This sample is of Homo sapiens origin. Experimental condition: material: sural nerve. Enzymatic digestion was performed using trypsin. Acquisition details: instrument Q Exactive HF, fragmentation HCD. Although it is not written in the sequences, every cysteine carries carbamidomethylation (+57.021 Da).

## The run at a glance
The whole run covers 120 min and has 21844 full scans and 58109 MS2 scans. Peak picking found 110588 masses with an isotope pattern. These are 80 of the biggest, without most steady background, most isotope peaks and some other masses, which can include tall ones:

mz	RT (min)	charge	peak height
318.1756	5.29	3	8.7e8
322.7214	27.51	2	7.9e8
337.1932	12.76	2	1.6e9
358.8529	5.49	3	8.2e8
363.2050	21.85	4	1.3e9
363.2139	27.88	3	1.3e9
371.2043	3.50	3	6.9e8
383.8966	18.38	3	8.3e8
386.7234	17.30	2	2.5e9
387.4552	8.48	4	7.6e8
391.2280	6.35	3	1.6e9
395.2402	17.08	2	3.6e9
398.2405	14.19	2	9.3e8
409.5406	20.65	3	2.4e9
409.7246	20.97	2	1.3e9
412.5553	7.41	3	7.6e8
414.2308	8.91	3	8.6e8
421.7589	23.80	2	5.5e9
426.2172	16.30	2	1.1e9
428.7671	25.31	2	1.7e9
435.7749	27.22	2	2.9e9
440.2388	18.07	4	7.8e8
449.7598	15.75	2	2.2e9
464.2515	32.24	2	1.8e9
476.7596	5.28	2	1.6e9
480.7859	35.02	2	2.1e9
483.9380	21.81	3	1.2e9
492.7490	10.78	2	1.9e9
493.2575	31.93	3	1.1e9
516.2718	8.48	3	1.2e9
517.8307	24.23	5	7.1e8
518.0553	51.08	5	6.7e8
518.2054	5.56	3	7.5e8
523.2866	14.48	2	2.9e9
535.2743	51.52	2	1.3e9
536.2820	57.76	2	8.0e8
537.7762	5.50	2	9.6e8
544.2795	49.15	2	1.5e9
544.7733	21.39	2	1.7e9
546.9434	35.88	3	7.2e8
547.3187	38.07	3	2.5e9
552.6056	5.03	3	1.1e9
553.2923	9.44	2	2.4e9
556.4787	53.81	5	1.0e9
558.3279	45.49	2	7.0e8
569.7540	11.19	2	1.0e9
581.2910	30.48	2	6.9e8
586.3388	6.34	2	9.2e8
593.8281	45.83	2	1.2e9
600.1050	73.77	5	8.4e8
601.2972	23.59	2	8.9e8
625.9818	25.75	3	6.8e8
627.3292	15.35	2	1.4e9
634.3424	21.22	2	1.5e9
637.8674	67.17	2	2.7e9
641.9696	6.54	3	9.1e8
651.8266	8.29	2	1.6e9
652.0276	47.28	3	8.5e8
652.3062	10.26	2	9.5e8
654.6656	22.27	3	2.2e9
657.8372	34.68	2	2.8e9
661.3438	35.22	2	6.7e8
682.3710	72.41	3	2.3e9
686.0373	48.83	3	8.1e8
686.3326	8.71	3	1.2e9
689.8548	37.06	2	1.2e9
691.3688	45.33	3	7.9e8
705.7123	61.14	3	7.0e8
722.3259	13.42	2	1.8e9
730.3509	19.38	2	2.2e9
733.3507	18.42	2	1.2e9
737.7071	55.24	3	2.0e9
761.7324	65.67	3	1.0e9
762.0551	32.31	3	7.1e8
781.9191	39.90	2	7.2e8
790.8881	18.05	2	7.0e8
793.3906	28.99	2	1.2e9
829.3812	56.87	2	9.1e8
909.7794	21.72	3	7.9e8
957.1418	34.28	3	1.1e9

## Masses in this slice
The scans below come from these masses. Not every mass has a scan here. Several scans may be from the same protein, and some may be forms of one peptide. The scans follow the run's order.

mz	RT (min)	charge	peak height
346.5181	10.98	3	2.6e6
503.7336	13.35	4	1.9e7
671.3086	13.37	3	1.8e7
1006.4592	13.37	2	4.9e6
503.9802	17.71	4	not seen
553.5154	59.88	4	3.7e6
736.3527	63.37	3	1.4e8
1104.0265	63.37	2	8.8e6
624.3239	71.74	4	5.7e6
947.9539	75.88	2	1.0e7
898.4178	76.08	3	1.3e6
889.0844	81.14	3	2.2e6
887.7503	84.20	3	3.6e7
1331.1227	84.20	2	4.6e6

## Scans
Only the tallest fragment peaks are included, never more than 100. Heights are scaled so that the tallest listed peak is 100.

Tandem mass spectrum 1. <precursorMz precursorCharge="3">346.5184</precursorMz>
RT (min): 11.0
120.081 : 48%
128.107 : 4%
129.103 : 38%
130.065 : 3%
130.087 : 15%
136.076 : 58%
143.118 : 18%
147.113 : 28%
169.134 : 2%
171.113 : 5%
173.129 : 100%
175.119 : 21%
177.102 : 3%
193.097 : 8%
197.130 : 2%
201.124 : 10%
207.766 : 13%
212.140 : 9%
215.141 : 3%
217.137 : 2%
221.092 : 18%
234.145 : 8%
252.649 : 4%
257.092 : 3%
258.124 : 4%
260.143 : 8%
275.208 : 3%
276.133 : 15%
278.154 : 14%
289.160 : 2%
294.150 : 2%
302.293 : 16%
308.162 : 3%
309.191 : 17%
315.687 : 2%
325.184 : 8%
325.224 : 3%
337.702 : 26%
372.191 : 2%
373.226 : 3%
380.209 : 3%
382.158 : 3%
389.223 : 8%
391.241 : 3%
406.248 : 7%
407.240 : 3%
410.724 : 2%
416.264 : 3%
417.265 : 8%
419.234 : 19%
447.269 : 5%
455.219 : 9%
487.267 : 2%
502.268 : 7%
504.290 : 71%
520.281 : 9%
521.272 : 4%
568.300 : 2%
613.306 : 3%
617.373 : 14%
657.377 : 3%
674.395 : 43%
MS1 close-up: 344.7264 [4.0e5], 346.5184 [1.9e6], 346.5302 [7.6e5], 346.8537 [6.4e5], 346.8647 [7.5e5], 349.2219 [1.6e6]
Ranked matches: {"KM(ox)LEEIMK": 0.90}
Source protein: Fibrinogen gamma chain (FGG, P02679)
Peak identities:
129.103	y1-18
147.113	y1
130.087	y1-17
276.133	b2
278.154	y2
520.281	y4
455.219	y7(2+)
212.140	b2-64
389.223	b3
325.184	parent-64(3+)
260.143	y2-18
502.268	y4-18
258.124	b2-18
391.241	y3
373.226	y3-18
325.224	b3-64
372.191	b3-17
Probable second peptide in the scan: SLYGLGGSKR (3+, m/z 346.53): y1 175.119, b2 201.124, y4 447.269, y5 504.290, y6 617.373, y7 674.395

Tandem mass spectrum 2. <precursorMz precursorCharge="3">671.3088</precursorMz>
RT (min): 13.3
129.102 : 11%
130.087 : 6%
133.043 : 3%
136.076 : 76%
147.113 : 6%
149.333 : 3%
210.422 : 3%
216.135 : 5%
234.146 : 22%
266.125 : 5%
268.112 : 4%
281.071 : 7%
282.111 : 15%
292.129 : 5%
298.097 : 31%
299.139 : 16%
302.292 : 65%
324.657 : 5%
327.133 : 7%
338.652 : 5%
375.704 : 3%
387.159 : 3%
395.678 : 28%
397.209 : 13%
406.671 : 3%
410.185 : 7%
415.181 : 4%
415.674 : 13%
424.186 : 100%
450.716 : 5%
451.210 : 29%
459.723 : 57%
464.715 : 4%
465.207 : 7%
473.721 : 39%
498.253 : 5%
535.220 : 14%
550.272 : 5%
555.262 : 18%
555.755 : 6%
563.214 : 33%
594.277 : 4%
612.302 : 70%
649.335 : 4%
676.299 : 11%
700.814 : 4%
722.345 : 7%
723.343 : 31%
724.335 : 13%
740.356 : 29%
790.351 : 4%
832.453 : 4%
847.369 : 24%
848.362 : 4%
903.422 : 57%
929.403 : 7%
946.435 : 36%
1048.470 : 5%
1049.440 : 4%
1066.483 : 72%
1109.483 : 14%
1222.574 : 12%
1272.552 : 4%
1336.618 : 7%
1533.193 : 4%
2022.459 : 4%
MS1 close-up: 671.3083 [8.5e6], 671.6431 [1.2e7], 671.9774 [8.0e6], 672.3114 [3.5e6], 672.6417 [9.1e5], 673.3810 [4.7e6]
Ranked matches: {"CHAGHLNGVYYQGGTYSK": 0.99}
Source protein: Fibrinogen gamma chain (FGG, P02679)
Peak identities:
424.186	b8(2+)
136.076	Y immonium
1066.483	y9
612.302	y6
903.422	y8
473.721	b9(2+)
946.435	b9
563.214	b5
298.097	b2
723.343	y7-17
740.356	y7
395.678	b7(2+)
847.369	b8
234.146	y2
299.139	int YY-28
282.111	b5(2+)
1109.483	b10
535.220	a5
415.674	b8-17(2+)
397.209	y3
1222.574	y11
676.299	b6
129.102	y1-18
465.207	b9-17(2+)
1336.618	y12
327.133	int YY
722.345	y7-18
929.403	b9-17
147.113	y1
130.087	y1-17
498.253	y4
292.129	int YQ
1048.470	y9-18
338.652	b6(2+)
216.135	y2-18
266.125	int HAG
415.181	b8-18(2+)
790.351	b7
1272.552	b11
700.814	b12(2+)
464.715	b9-18(2+)
387.159	b7-17(2+)
133.043	a1

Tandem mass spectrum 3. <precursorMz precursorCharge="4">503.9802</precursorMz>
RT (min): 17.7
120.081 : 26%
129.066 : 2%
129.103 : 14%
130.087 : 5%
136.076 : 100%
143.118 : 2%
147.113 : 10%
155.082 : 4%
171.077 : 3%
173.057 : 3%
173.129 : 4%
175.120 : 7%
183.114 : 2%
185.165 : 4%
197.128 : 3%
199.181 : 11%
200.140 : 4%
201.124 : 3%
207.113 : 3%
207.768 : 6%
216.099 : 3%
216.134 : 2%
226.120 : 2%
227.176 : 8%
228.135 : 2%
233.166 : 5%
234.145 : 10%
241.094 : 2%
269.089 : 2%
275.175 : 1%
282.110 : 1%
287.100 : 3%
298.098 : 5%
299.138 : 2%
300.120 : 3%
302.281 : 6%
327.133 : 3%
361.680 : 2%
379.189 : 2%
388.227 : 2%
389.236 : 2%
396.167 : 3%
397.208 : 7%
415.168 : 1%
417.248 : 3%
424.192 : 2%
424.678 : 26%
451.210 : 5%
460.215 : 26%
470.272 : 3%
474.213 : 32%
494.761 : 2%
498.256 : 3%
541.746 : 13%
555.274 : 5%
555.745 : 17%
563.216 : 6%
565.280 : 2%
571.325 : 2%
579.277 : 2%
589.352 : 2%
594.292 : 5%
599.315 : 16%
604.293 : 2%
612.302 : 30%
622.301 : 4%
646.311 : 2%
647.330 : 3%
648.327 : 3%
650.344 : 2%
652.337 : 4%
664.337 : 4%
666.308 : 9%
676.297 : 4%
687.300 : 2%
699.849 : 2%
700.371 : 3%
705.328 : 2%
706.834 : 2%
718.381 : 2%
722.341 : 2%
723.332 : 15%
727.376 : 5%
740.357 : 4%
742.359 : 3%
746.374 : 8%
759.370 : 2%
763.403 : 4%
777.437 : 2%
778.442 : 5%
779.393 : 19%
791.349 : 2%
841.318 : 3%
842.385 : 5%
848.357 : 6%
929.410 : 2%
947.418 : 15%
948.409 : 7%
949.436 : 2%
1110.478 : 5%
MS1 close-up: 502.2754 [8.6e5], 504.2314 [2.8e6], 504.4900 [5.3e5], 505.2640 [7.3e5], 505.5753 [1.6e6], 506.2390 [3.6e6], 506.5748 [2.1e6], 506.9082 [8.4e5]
Compared with scan 2, the neutral mass is about 0.99 Da heavier. The peaks in common include scan 2's b5(2+), b6, y1, y2, y3, y4, y6 and y7. Shifted by that mass, divided by the ion's charge: that scan's b7(2+) to 396.167, b8 to 848.357, b8(2+) to 424.678, b9 to 947.418, b9(2+) to 474.213.
Ranked matches: {"CHAGHLN(deam)GVYYQGGTYSK": 0.98}
Source protein: Fibrinogen gamma chain (FGG, P02679)
Peak identities:
136.076	Y immonium
474.213	b9(2+)
612.302	y6
424.678	b8(2+)
555.745	b10(2+)
723.332	y7-17
947.418	b9
129.103	y1-18
147.113	y1
234.145	y2
397.208	y3
848.357	b8
563.216	b5
594.292	y6-18
298.098	b2
1110.478	b10
555.274	y5
130.087	y1-17
740.357	y7
676.297	b6
498.256	y4
396.167	b7(2+)
216.099	int GGT
327.133	int YY
173.057	int N(deam)G
722.341	y7-18
216.134	y2-18
361.680	y7-18(2+)
129.066	int AG
299.138	int YY-28
929.410	b9-18
282.110	b5(2+)

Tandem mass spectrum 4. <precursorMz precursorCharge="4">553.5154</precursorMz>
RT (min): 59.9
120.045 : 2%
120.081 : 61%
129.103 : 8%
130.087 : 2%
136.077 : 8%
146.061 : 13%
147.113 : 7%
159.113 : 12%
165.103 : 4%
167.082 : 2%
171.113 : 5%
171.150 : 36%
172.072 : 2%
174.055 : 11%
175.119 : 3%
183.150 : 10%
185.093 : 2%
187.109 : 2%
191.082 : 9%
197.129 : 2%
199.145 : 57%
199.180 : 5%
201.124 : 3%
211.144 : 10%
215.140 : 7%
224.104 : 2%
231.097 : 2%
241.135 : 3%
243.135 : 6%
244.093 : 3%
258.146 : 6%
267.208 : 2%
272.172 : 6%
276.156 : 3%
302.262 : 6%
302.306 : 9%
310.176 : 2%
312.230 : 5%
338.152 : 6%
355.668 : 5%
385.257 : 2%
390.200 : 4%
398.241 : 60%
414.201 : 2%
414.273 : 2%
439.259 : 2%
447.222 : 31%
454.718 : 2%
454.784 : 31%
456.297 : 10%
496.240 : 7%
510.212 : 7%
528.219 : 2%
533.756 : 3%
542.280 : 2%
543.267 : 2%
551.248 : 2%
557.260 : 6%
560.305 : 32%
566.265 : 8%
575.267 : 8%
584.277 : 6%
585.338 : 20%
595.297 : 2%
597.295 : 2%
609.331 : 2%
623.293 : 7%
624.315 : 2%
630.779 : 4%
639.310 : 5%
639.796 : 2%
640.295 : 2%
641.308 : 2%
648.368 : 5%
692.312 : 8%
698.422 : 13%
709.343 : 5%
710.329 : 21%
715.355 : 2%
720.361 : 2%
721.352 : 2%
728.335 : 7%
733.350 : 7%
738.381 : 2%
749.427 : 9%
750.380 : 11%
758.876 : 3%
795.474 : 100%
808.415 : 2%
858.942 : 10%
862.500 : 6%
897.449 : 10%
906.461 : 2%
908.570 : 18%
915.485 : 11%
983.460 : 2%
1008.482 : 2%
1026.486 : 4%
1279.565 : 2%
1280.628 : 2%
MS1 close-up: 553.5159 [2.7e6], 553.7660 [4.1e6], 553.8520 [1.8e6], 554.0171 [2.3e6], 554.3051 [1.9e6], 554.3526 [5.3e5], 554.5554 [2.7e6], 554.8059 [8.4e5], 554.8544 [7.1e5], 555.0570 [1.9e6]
Ranked matches: {"EGFGHLSPTGTTEFW(kyn)LGNEK": 0.90}
Source protein: Fibrinogen gamma chain (FGG, P02679)
Peak identities:
120.081	F immonium
560.305	y5
447.222	y4
710.329	b7-18
750.380	y6
897.449	y7
129.103	y1-18
510.212	b5-18
147.113	y1
728.335	b7
733.350	y6-17
623.293	b6-18
584.277	b12-18(2+)
258.146	y2-18
355.668	b7-18(2+)
1026.486	y8
390.200	y3
276.156	y2
533.756	b11-18(2+)
130.087	y1-17
983.460	b10
454.718	b9-18(2+)
641.308	b6
414.201	int LGNE
1008.482	y8-18
528.219	b5

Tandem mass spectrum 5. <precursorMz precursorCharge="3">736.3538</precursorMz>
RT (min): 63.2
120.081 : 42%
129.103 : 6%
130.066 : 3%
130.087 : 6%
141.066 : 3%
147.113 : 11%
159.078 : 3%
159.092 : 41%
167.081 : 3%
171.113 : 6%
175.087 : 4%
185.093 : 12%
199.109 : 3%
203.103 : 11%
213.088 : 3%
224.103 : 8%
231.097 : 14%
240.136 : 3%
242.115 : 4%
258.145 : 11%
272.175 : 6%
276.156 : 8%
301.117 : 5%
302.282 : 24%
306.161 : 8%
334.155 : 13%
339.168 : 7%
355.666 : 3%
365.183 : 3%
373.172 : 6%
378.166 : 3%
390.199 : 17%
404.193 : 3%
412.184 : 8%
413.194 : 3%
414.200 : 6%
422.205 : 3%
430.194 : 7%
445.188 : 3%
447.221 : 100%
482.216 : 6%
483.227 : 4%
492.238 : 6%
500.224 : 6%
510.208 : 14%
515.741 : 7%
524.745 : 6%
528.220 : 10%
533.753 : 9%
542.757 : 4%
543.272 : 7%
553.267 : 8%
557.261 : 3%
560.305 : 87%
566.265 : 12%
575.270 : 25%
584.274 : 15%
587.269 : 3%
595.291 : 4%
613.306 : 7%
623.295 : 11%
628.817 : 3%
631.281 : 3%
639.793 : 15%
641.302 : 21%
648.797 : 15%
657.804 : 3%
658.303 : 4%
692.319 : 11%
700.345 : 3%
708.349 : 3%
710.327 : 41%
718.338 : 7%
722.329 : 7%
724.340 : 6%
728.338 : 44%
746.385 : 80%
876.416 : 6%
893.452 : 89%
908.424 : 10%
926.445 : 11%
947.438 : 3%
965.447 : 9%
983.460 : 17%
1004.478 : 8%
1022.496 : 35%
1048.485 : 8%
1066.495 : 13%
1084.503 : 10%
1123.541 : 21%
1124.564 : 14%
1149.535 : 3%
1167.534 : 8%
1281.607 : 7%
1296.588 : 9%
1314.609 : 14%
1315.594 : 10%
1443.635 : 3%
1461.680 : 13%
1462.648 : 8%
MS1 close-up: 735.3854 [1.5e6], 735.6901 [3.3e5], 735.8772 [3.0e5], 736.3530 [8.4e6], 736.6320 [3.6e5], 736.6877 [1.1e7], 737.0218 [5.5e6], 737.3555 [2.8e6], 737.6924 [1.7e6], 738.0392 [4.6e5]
Against scan 4, this peptide measures about 3.99 Da lighter. Recurring here: that scan's b6, b7, b10, y1, y2, y3, y4 and y5. Shifted by that mass: that scan's y6 to 746.385, y7 to 893.452, y8 to 1022.496.
Ranked matches: {"EGFGHLSPTGTTEFWLGNEK": 0.99}
Source protein: Fibrinogen gamma chain (FGG, P02679)
Peak identities:
447.221	y4
893.452	y7
560.305	y5
746.385	y6
728.338	b7
120.081	F immonium
159.092	W immonium
710.327	b7-18
1022.496	y8
1123.541	y9
641.302	b6
983.460	b10
390.199	y3
648.797	b13-18(2+)
584.274	b12-18(2+)
231.097	int TE
1314.609	b13
510.208	b5-18
1066.495	b11-18
1461.680	b14
334.155	int FW
185.093	int SP
623.295	b6-18
258.145	y2-18
926.445	b9
147.113	y1
203.103	int TT
908.424	b9-18
1084.503	b11
528.220	b5
533.753	b11-18(2+)
965.447	b10-18
1296.588	b13-18
1004.478	y8-18
306.161	int FW-28
1167.534	b12-18
276.156	y2
553.267	y9-18(2+)
430.194	y4-17
1281.607	y11
722.329	b14-18(2+)
543.272	y5-17
130.087	y1-17
373.172	y3-17
414.200	int LGNE
129.103	y1-18
492.238	b10(2+)
876.416	y7-17
171.113	int LG
500.224	a5
301.117	int GNE
542.757	b11(2+)
658.303	b13(2+) 13C
483.227	b10-18(2+)
130.066	y2-17(2+)
199.109	int PT
587.269	int PTGTTE
365.183	y6-17(2+)
700.345	a7
404.193	b8-18(2+)
413.194	b8(2+)
213.088	int TE-18
657.804	b13(2+)
159.078	a2
378.166	int TEF
167.081	int SP-18
355.666	b7-18(2+)

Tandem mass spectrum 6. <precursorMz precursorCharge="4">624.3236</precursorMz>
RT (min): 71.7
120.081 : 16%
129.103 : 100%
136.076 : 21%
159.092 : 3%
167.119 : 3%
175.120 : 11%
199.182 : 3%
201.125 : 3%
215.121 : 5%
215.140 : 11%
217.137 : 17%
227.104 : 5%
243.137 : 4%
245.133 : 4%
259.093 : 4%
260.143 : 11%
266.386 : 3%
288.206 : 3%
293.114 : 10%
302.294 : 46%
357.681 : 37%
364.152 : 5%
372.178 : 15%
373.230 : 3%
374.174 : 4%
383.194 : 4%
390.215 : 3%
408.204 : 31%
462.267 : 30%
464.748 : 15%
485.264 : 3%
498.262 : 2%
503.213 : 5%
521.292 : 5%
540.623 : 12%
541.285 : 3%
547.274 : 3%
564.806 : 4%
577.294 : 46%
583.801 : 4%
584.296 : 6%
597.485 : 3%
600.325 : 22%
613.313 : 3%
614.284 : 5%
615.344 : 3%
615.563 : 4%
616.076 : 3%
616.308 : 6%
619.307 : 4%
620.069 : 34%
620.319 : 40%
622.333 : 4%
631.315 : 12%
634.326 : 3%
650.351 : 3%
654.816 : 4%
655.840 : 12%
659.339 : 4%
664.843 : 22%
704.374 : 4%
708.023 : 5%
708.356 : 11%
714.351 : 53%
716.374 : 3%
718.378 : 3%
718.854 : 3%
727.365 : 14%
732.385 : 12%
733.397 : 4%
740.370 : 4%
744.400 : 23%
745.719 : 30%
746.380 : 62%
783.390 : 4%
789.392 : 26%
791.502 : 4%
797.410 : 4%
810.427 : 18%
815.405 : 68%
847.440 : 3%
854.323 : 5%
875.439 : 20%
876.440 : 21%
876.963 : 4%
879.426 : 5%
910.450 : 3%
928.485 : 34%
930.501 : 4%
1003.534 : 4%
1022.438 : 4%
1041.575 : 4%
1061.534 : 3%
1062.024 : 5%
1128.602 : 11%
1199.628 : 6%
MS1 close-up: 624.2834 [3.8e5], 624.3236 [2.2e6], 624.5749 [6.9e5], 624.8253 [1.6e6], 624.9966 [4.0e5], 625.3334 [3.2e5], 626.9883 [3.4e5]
Ranked matches: {"KMLEEIMKYEASILTHDSSIR": 0.99}
Source protein: Fibrinogen gamma chain (FGG, P02679)
Peak identities:
815.405	y7
746.380	y13(2+)
714.351	y6
577.294	y5
620.319	parent-17(4+) 13C
357.681	y6(2+)
620.069	parent-17(4+)
928.485	y8
408.204	y7(2+)
462.267	y4
745.719	y19(3+)
789.392	y20(3+)
744.400	b6
600.325	y11(2+)
664.843	y12(2+)
136.076	Y immonium
876.440	b7 13C
875.439	b7
810.427	y14(2+)
217.137	int ML-28
372.178	int LEE
464.748	y8(2+)
727.365	b12(2+)
631.315	b5
655.840	y12-18(2+)
540.623	y14(3+)
175.120	y1
215.140	int LT
1128.602	y10
708.356	y18(3+) 13C
260.143	b2
293.114	int YE
584.296	y15(3+)
1199.628	y11
708.023	y18(3+)
364.152	int YEA
614.284	b5-17
521.292	y9(2+)
243.137	int LE
259.093	int EE
374.174	int MLE
564.806	y10(2+)
1041.575	y9
245.133	int ML
583.801	b9(2+)
1003.534	b8
1061.534	y18(2+)
847.440	a7
485.264	int LEEI
373.230	b3
718.854	b12-17(2+)
288.206	y2
613.313	b5-18
201.125	int SI

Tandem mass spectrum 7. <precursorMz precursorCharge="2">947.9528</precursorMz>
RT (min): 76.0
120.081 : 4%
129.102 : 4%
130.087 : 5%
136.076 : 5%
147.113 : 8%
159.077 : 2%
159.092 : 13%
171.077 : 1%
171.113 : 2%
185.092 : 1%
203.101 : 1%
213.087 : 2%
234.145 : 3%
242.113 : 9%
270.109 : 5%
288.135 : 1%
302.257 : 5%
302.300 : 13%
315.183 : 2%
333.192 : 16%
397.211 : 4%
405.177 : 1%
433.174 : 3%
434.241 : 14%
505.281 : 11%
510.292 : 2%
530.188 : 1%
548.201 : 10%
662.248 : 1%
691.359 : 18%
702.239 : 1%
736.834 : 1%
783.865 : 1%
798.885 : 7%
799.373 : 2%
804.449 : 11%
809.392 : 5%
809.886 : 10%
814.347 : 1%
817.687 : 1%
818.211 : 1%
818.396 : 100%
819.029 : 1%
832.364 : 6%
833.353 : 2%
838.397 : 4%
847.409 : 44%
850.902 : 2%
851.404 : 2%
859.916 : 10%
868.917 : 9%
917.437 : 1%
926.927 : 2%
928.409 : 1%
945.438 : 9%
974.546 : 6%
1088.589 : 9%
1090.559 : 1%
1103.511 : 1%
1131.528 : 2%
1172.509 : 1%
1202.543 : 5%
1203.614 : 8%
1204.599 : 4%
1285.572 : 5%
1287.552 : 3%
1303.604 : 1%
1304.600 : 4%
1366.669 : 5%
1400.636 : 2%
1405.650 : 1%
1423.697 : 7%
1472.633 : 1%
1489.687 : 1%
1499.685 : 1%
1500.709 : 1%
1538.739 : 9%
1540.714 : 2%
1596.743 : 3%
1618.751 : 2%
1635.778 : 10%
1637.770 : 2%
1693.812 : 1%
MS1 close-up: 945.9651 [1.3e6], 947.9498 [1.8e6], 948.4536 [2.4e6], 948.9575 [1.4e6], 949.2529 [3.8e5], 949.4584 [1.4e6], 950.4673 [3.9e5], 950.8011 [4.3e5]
Ranked matches: {"ASTPN(deam)GYDNGIIWATWK": 0.99}
Source protein: Fibrinogen gamma chain (FGG, P02679)
Peak identities:
818.396	y14(2+)
691.359	y5
333.192	y2
434.241	y3
159.092	W immonium
804.449	y6
505.281	y4
859.916	y15-18(2+)
548.201	int PN(deam)GYD
809.886	y14-17(2+)
1635.778	y14
868.917	y15(2+)
1538.739	y13
1088.589	y9
242.113	b3-18
1203.614	y10
147.113	y1
1423.697	y12
974.546	y8
809.392	y14-18(2+)
1366.669	y11
130.087	y1-17
136.076	Y immonium
270.109	int PN(deam)G
129.102	y1-18
433.174	int PN(deam)GY
213.087	int PN(deam)
159.077	b2
1618.751	y14-17
315.183	y2-18
171.113	int GI
288.135	int TW
185.092	int PN(deam)-28

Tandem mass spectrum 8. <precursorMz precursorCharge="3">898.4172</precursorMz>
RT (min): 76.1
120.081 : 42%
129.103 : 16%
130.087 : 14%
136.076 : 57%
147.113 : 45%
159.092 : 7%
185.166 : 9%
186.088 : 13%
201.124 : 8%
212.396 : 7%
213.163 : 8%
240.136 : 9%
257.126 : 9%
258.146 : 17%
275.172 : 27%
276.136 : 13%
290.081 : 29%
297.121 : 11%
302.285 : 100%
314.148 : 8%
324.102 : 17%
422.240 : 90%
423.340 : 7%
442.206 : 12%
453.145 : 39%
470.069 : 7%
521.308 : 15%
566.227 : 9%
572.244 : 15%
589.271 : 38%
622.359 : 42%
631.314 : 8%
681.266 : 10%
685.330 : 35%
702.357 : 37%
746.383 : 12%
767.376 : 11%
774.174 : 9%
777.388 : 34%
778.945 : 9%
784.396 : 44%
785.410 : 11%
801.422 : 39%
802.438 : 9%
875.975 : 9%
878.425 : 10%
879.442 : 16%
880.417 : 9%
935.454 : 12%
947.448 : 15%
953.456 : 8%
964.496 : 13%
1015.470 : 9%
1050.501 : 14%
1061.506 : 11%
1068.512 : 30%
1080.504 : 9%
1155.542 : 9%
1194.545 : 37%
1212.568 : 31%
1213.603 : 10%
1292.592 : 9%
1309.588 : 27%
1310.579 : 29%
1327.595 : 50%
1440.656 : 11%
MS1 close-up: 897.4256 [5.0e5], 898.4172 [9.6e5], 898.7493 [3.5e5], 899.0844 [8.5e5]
Ranked matches: {"ANQQFLVYCEIDGSGNGW(diox)TVFQK": 0.85, "something unlisted": 0.15}
Source protein: Fibrinogen gamma chain (FGG, P02679)
Peak identities:
422.240	y3
136.076	Y immonium
1327.595	y12
147.113	y1
784.396	b7-17
622.359	y5
120.081	F immonium
453.145	int YCE
801.422	b7
589.271	b5
1194.545	y11-18
702.357	b6
685.330	b6-17
1212.568	y11
1068.512	y9
290.081	int CE
1310.579	y12-17
275.172	y2
1309.588	y12-18
258.146	y2-17
324.102	int YC
879.442	y7-18
129.103	y1-18
572.244	b5-17
521.308	y4
1050.501	y9-18
130.087	y1-17
186.088	b2
276.136	int QF
964.496	b8
442.206	b4
297.121	b3-17
257.126	int QQ
1155.542	y10
566.227	int YCEI
880.417	y7-17
314.148	b3
201.124	int TV
159.092	W immonium

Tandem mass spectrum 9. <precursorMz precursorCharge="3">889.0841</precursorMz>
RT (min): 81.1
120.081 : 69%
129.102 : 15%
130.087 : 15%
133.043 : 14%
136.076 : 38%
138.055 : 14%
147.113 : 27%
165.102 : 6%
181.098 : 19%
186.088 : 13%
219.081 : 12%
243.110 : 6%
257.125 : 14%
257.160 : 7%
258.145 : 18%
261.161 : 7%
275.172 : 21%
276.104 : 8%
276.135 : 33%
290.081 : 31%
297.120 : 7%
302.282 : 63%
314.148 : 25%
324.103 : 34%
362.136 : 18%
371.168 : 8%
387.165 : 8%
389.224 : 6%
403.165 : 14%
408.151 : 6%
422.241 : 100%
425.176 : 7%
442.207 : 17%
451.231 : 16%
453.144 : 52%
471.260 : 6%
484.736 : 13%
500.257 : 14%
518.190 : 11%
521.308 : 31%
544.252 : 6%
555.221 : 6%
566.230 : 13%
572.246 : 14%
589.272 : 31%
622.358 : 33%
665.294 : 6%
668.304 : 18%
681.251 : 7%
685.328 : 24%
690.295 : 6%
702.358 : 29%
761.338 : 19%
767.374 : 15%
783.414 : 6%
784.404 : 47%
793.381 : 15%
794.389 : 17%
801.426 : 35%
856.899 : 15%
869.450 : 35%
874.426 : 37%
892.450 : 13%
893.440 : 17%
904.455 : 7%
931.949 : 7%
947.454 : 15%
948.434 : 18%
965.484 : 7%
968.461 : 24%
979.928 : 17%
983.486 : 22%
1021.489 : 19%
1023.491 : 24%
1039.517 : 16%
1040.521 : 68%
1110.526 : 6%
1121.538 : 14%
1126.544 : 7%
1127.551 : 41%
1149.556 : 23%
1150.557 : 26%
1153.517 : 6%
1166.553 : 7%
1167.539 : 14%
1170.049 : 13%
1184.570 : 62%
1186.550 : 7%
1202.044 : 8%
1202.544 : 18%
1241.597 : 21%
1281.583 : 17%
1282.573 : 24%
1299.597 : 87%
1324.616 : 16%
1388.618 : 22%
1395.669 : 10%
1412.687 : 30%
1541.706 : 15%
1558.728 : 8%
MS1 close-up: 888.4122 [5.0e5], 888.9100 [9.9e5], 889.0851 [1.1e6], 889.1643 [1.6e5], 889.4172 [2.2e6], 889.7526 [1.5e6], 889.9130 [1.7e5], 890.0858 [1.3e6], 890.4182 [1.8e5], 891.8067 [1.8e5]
Against scan 8, this peptide measures about 28.00 Da lighter. The peaks in common include that scan's b5, b6, b7, y1, y2, y3, y4 and y5. Shifted by that mass: that scan's y9 to 1040.521, y10 to 1127.551, y11 to 1184.570, y12 to 1299.597.
Ranked matches: {"ANQQFLVYCEIDGSGNGW(kyn)TVFQK": 0.90}
Source protein: Fibrinogen gamma chain (FGG, P02679)
Peak identities:
422.241	y3
1299.597	y12
120.081	F immonium
1040.521	y9
1184.570	y11
453.144	int YCE
784.404	b7-17
1127.551	y10
136.076	Y immonium
869.450	y7
801.426	b7
324.103	int YC
622.358	y5
276.135	int QF
589.272	b5
290.081	int CE
521.308	y4
1412.687	y13
702.358	b6
147.113	y1
314.148	b3
685.328	b6-17
1282.573	y12-17
1023.491	y9-17
983.486	y8
275.172	y2
258.145	y2-17
442.207	b4
1281.583	y12-18
130.087	y1-17
1541.706	y14
947.454	b8-17
129.102	y1-18
1167.539	y11-17
257.125	int QQ
133.043	C(cam) immonium
403.165	int CEI
572.246	b5-17
186.088	b2
566.230	int YCEI
518.190	int CEID
1395.669	y13-17
371.168	int NQQ
257.160	y2-18
425.176	b4-17
297.120	b3-17
261.161	y4(2+)
1166.553	y11-18
965.484	y8-18
1110.526	y10-17
783.414	b7-18
243.110	int NQ

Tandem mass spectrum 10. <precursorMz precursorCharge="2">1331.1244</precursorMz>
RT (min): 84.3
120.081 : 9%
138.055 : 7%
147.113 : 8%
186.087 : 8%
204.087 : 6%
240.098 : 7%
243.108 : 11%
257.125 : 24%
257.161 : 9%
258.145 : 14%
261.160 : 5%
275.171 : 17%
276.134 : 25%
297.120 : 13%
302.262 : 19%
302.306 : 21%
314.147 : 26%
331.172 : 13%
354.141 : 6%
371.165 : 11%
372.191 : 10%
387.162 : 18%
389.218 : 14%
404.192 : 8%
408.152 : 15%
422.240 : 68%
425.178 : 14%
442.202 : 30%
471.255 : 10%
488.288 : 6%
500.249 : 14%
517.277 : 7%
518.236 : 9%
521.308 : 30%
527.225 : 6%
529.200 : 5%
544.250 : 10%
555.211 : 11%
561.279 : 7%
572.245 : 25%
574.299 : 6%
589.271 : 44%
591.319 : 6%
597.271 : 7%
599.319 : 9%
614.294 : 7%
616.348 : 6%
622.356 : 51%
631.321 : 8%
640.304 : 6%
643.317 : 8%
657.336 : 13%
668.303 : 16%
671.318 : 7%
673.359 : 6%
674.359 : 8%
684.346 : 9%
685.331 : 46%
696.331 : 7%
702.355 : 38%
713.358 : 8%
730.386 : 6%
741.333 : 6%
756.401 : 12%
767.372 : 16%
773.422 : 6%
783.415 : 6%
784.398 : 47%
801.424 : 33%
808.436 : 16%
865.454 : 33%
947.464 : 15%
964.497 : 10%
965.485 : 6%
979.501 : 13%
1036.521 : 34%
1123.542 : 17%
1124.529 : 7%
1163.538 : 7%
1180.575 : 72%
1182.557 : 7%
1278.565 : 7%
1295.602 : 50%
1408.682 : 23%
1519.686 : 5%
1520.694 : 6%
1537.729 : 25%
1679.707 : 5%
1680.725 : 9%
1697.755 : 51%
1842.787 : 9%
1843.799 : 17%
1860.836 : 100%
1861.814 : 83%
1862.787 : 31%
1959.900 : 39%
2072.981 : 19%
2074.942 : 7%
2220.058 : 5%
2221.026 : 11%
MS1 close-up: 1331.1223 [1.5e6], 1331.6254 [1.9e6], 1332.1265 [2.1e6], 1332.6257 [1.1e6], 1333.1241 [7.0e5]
Against scan 9, this peptide measures about 4.00 Da lighter. Recurring here: that scan's b5, b6, b7, y1, y2, y3, y4 and y5. Moved by the same mass: scan 9's y7 to 865.454, y8 to 979.501, y9 to 1036.521, y10 to 1123.542, y11 to 1180.575.
Ranked matches: {"ANQQFLVYCEIDGSGNGWTVFQK": 0.99}
Source protein: Fibrinogen gamma chain (FGG, P02679)
Peak identities:
1860.836	y16
1180.575	y11
422.240	y3
622.356	y5
1697.755	y15
1295.602	y12
784.398	b7-17
685.331	b6-17
589.271	b5
1959.900	y17
702.355	b6
1036.521	y9
865.454	y7
801.424	b7
442.202	b4
521.308	y4
314.147	b3
1537.729	y14
276.134	int QF
572.245	b5-17
257.125	int QQ
1408.682	y13
2072.981	y18
275.171	y2
1843.799	y16-17
1123.542	y10
808.436	y6
947.464	b8-17
425.178	b4-17
389.218	int QFL
258.145	y2-17
297.120	b3-17
979.501	y8
243.108	int NQ
371.165	int NQQ
964.497	b8
684.346	b6-18
1842.787	y16-18
518.236	int NQQF
257.161	y2-18
1680.725	y15-17
120.081	F immonium
147.113	y1
404.192	int QQF
674.359	a6
186.087	b2
561.279	a5
1163.538	y11-17
1278.565	y12-17
1124.529	b9
517.277	int QQFL
696.331	y13-17(2+)
1520.694	b13-18
783.415	b7-18
488.288	int QFLV
261.160	int FL
2220.058	y19

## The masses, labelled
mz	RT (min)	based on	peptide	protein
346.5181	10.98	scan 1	KM(ox)LEEIMK	FGG
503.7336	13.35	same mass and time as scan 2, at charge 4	CHAGHLNGVYYQGGTYSK	FGG
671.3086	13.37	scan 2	CHAGHLNGVYYQGGTYSK	FGG
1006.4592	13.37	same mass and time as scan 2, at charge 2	CHAGHLNGVYYQGGTYSK	FGG
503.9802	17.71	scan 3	CHAGHLN(deam)GVYYQGGTYSK	FGG
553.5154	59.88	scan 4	EGFGHLSPTGTTEFW(kyn)LGNEK	FGG
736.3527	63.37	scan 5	EGFGHLSPTGTTEFWLGNEK	FGG
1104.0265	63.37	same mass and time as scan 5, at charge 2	EGFGHLSPTGTTEFWLGNEK	FGG
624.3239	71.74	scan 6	KMLEEIMKYEASILTHDSSIR	FGG
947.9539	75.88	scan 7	ASTPN(deam)GYDNGIIWATWK	FGG
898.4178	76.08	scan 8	ANQQFLVYCEIDGSGNGW(diox)TVFQK	FGG
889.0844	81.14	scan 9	ANQQFLVYCEIDGSGNGW(kyn)TVFQK	FGG
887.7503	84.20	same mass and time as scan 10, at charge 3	ANQQFLVYCEIDGSGNGWTVFQK	FGG
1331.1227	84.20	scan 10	ANQQFLVYCEIDGSGNGWTVFQK	FGG

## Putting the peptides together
- Scans 1, 2, 3, 4, 5, 6, 7, 8, 9 and 10: 6 peptides of Fibrinogen gamma chain (FGG, P02679). These scans cover residues 114-134, 200-222, 239-258 and 365-399 of its 453 residues.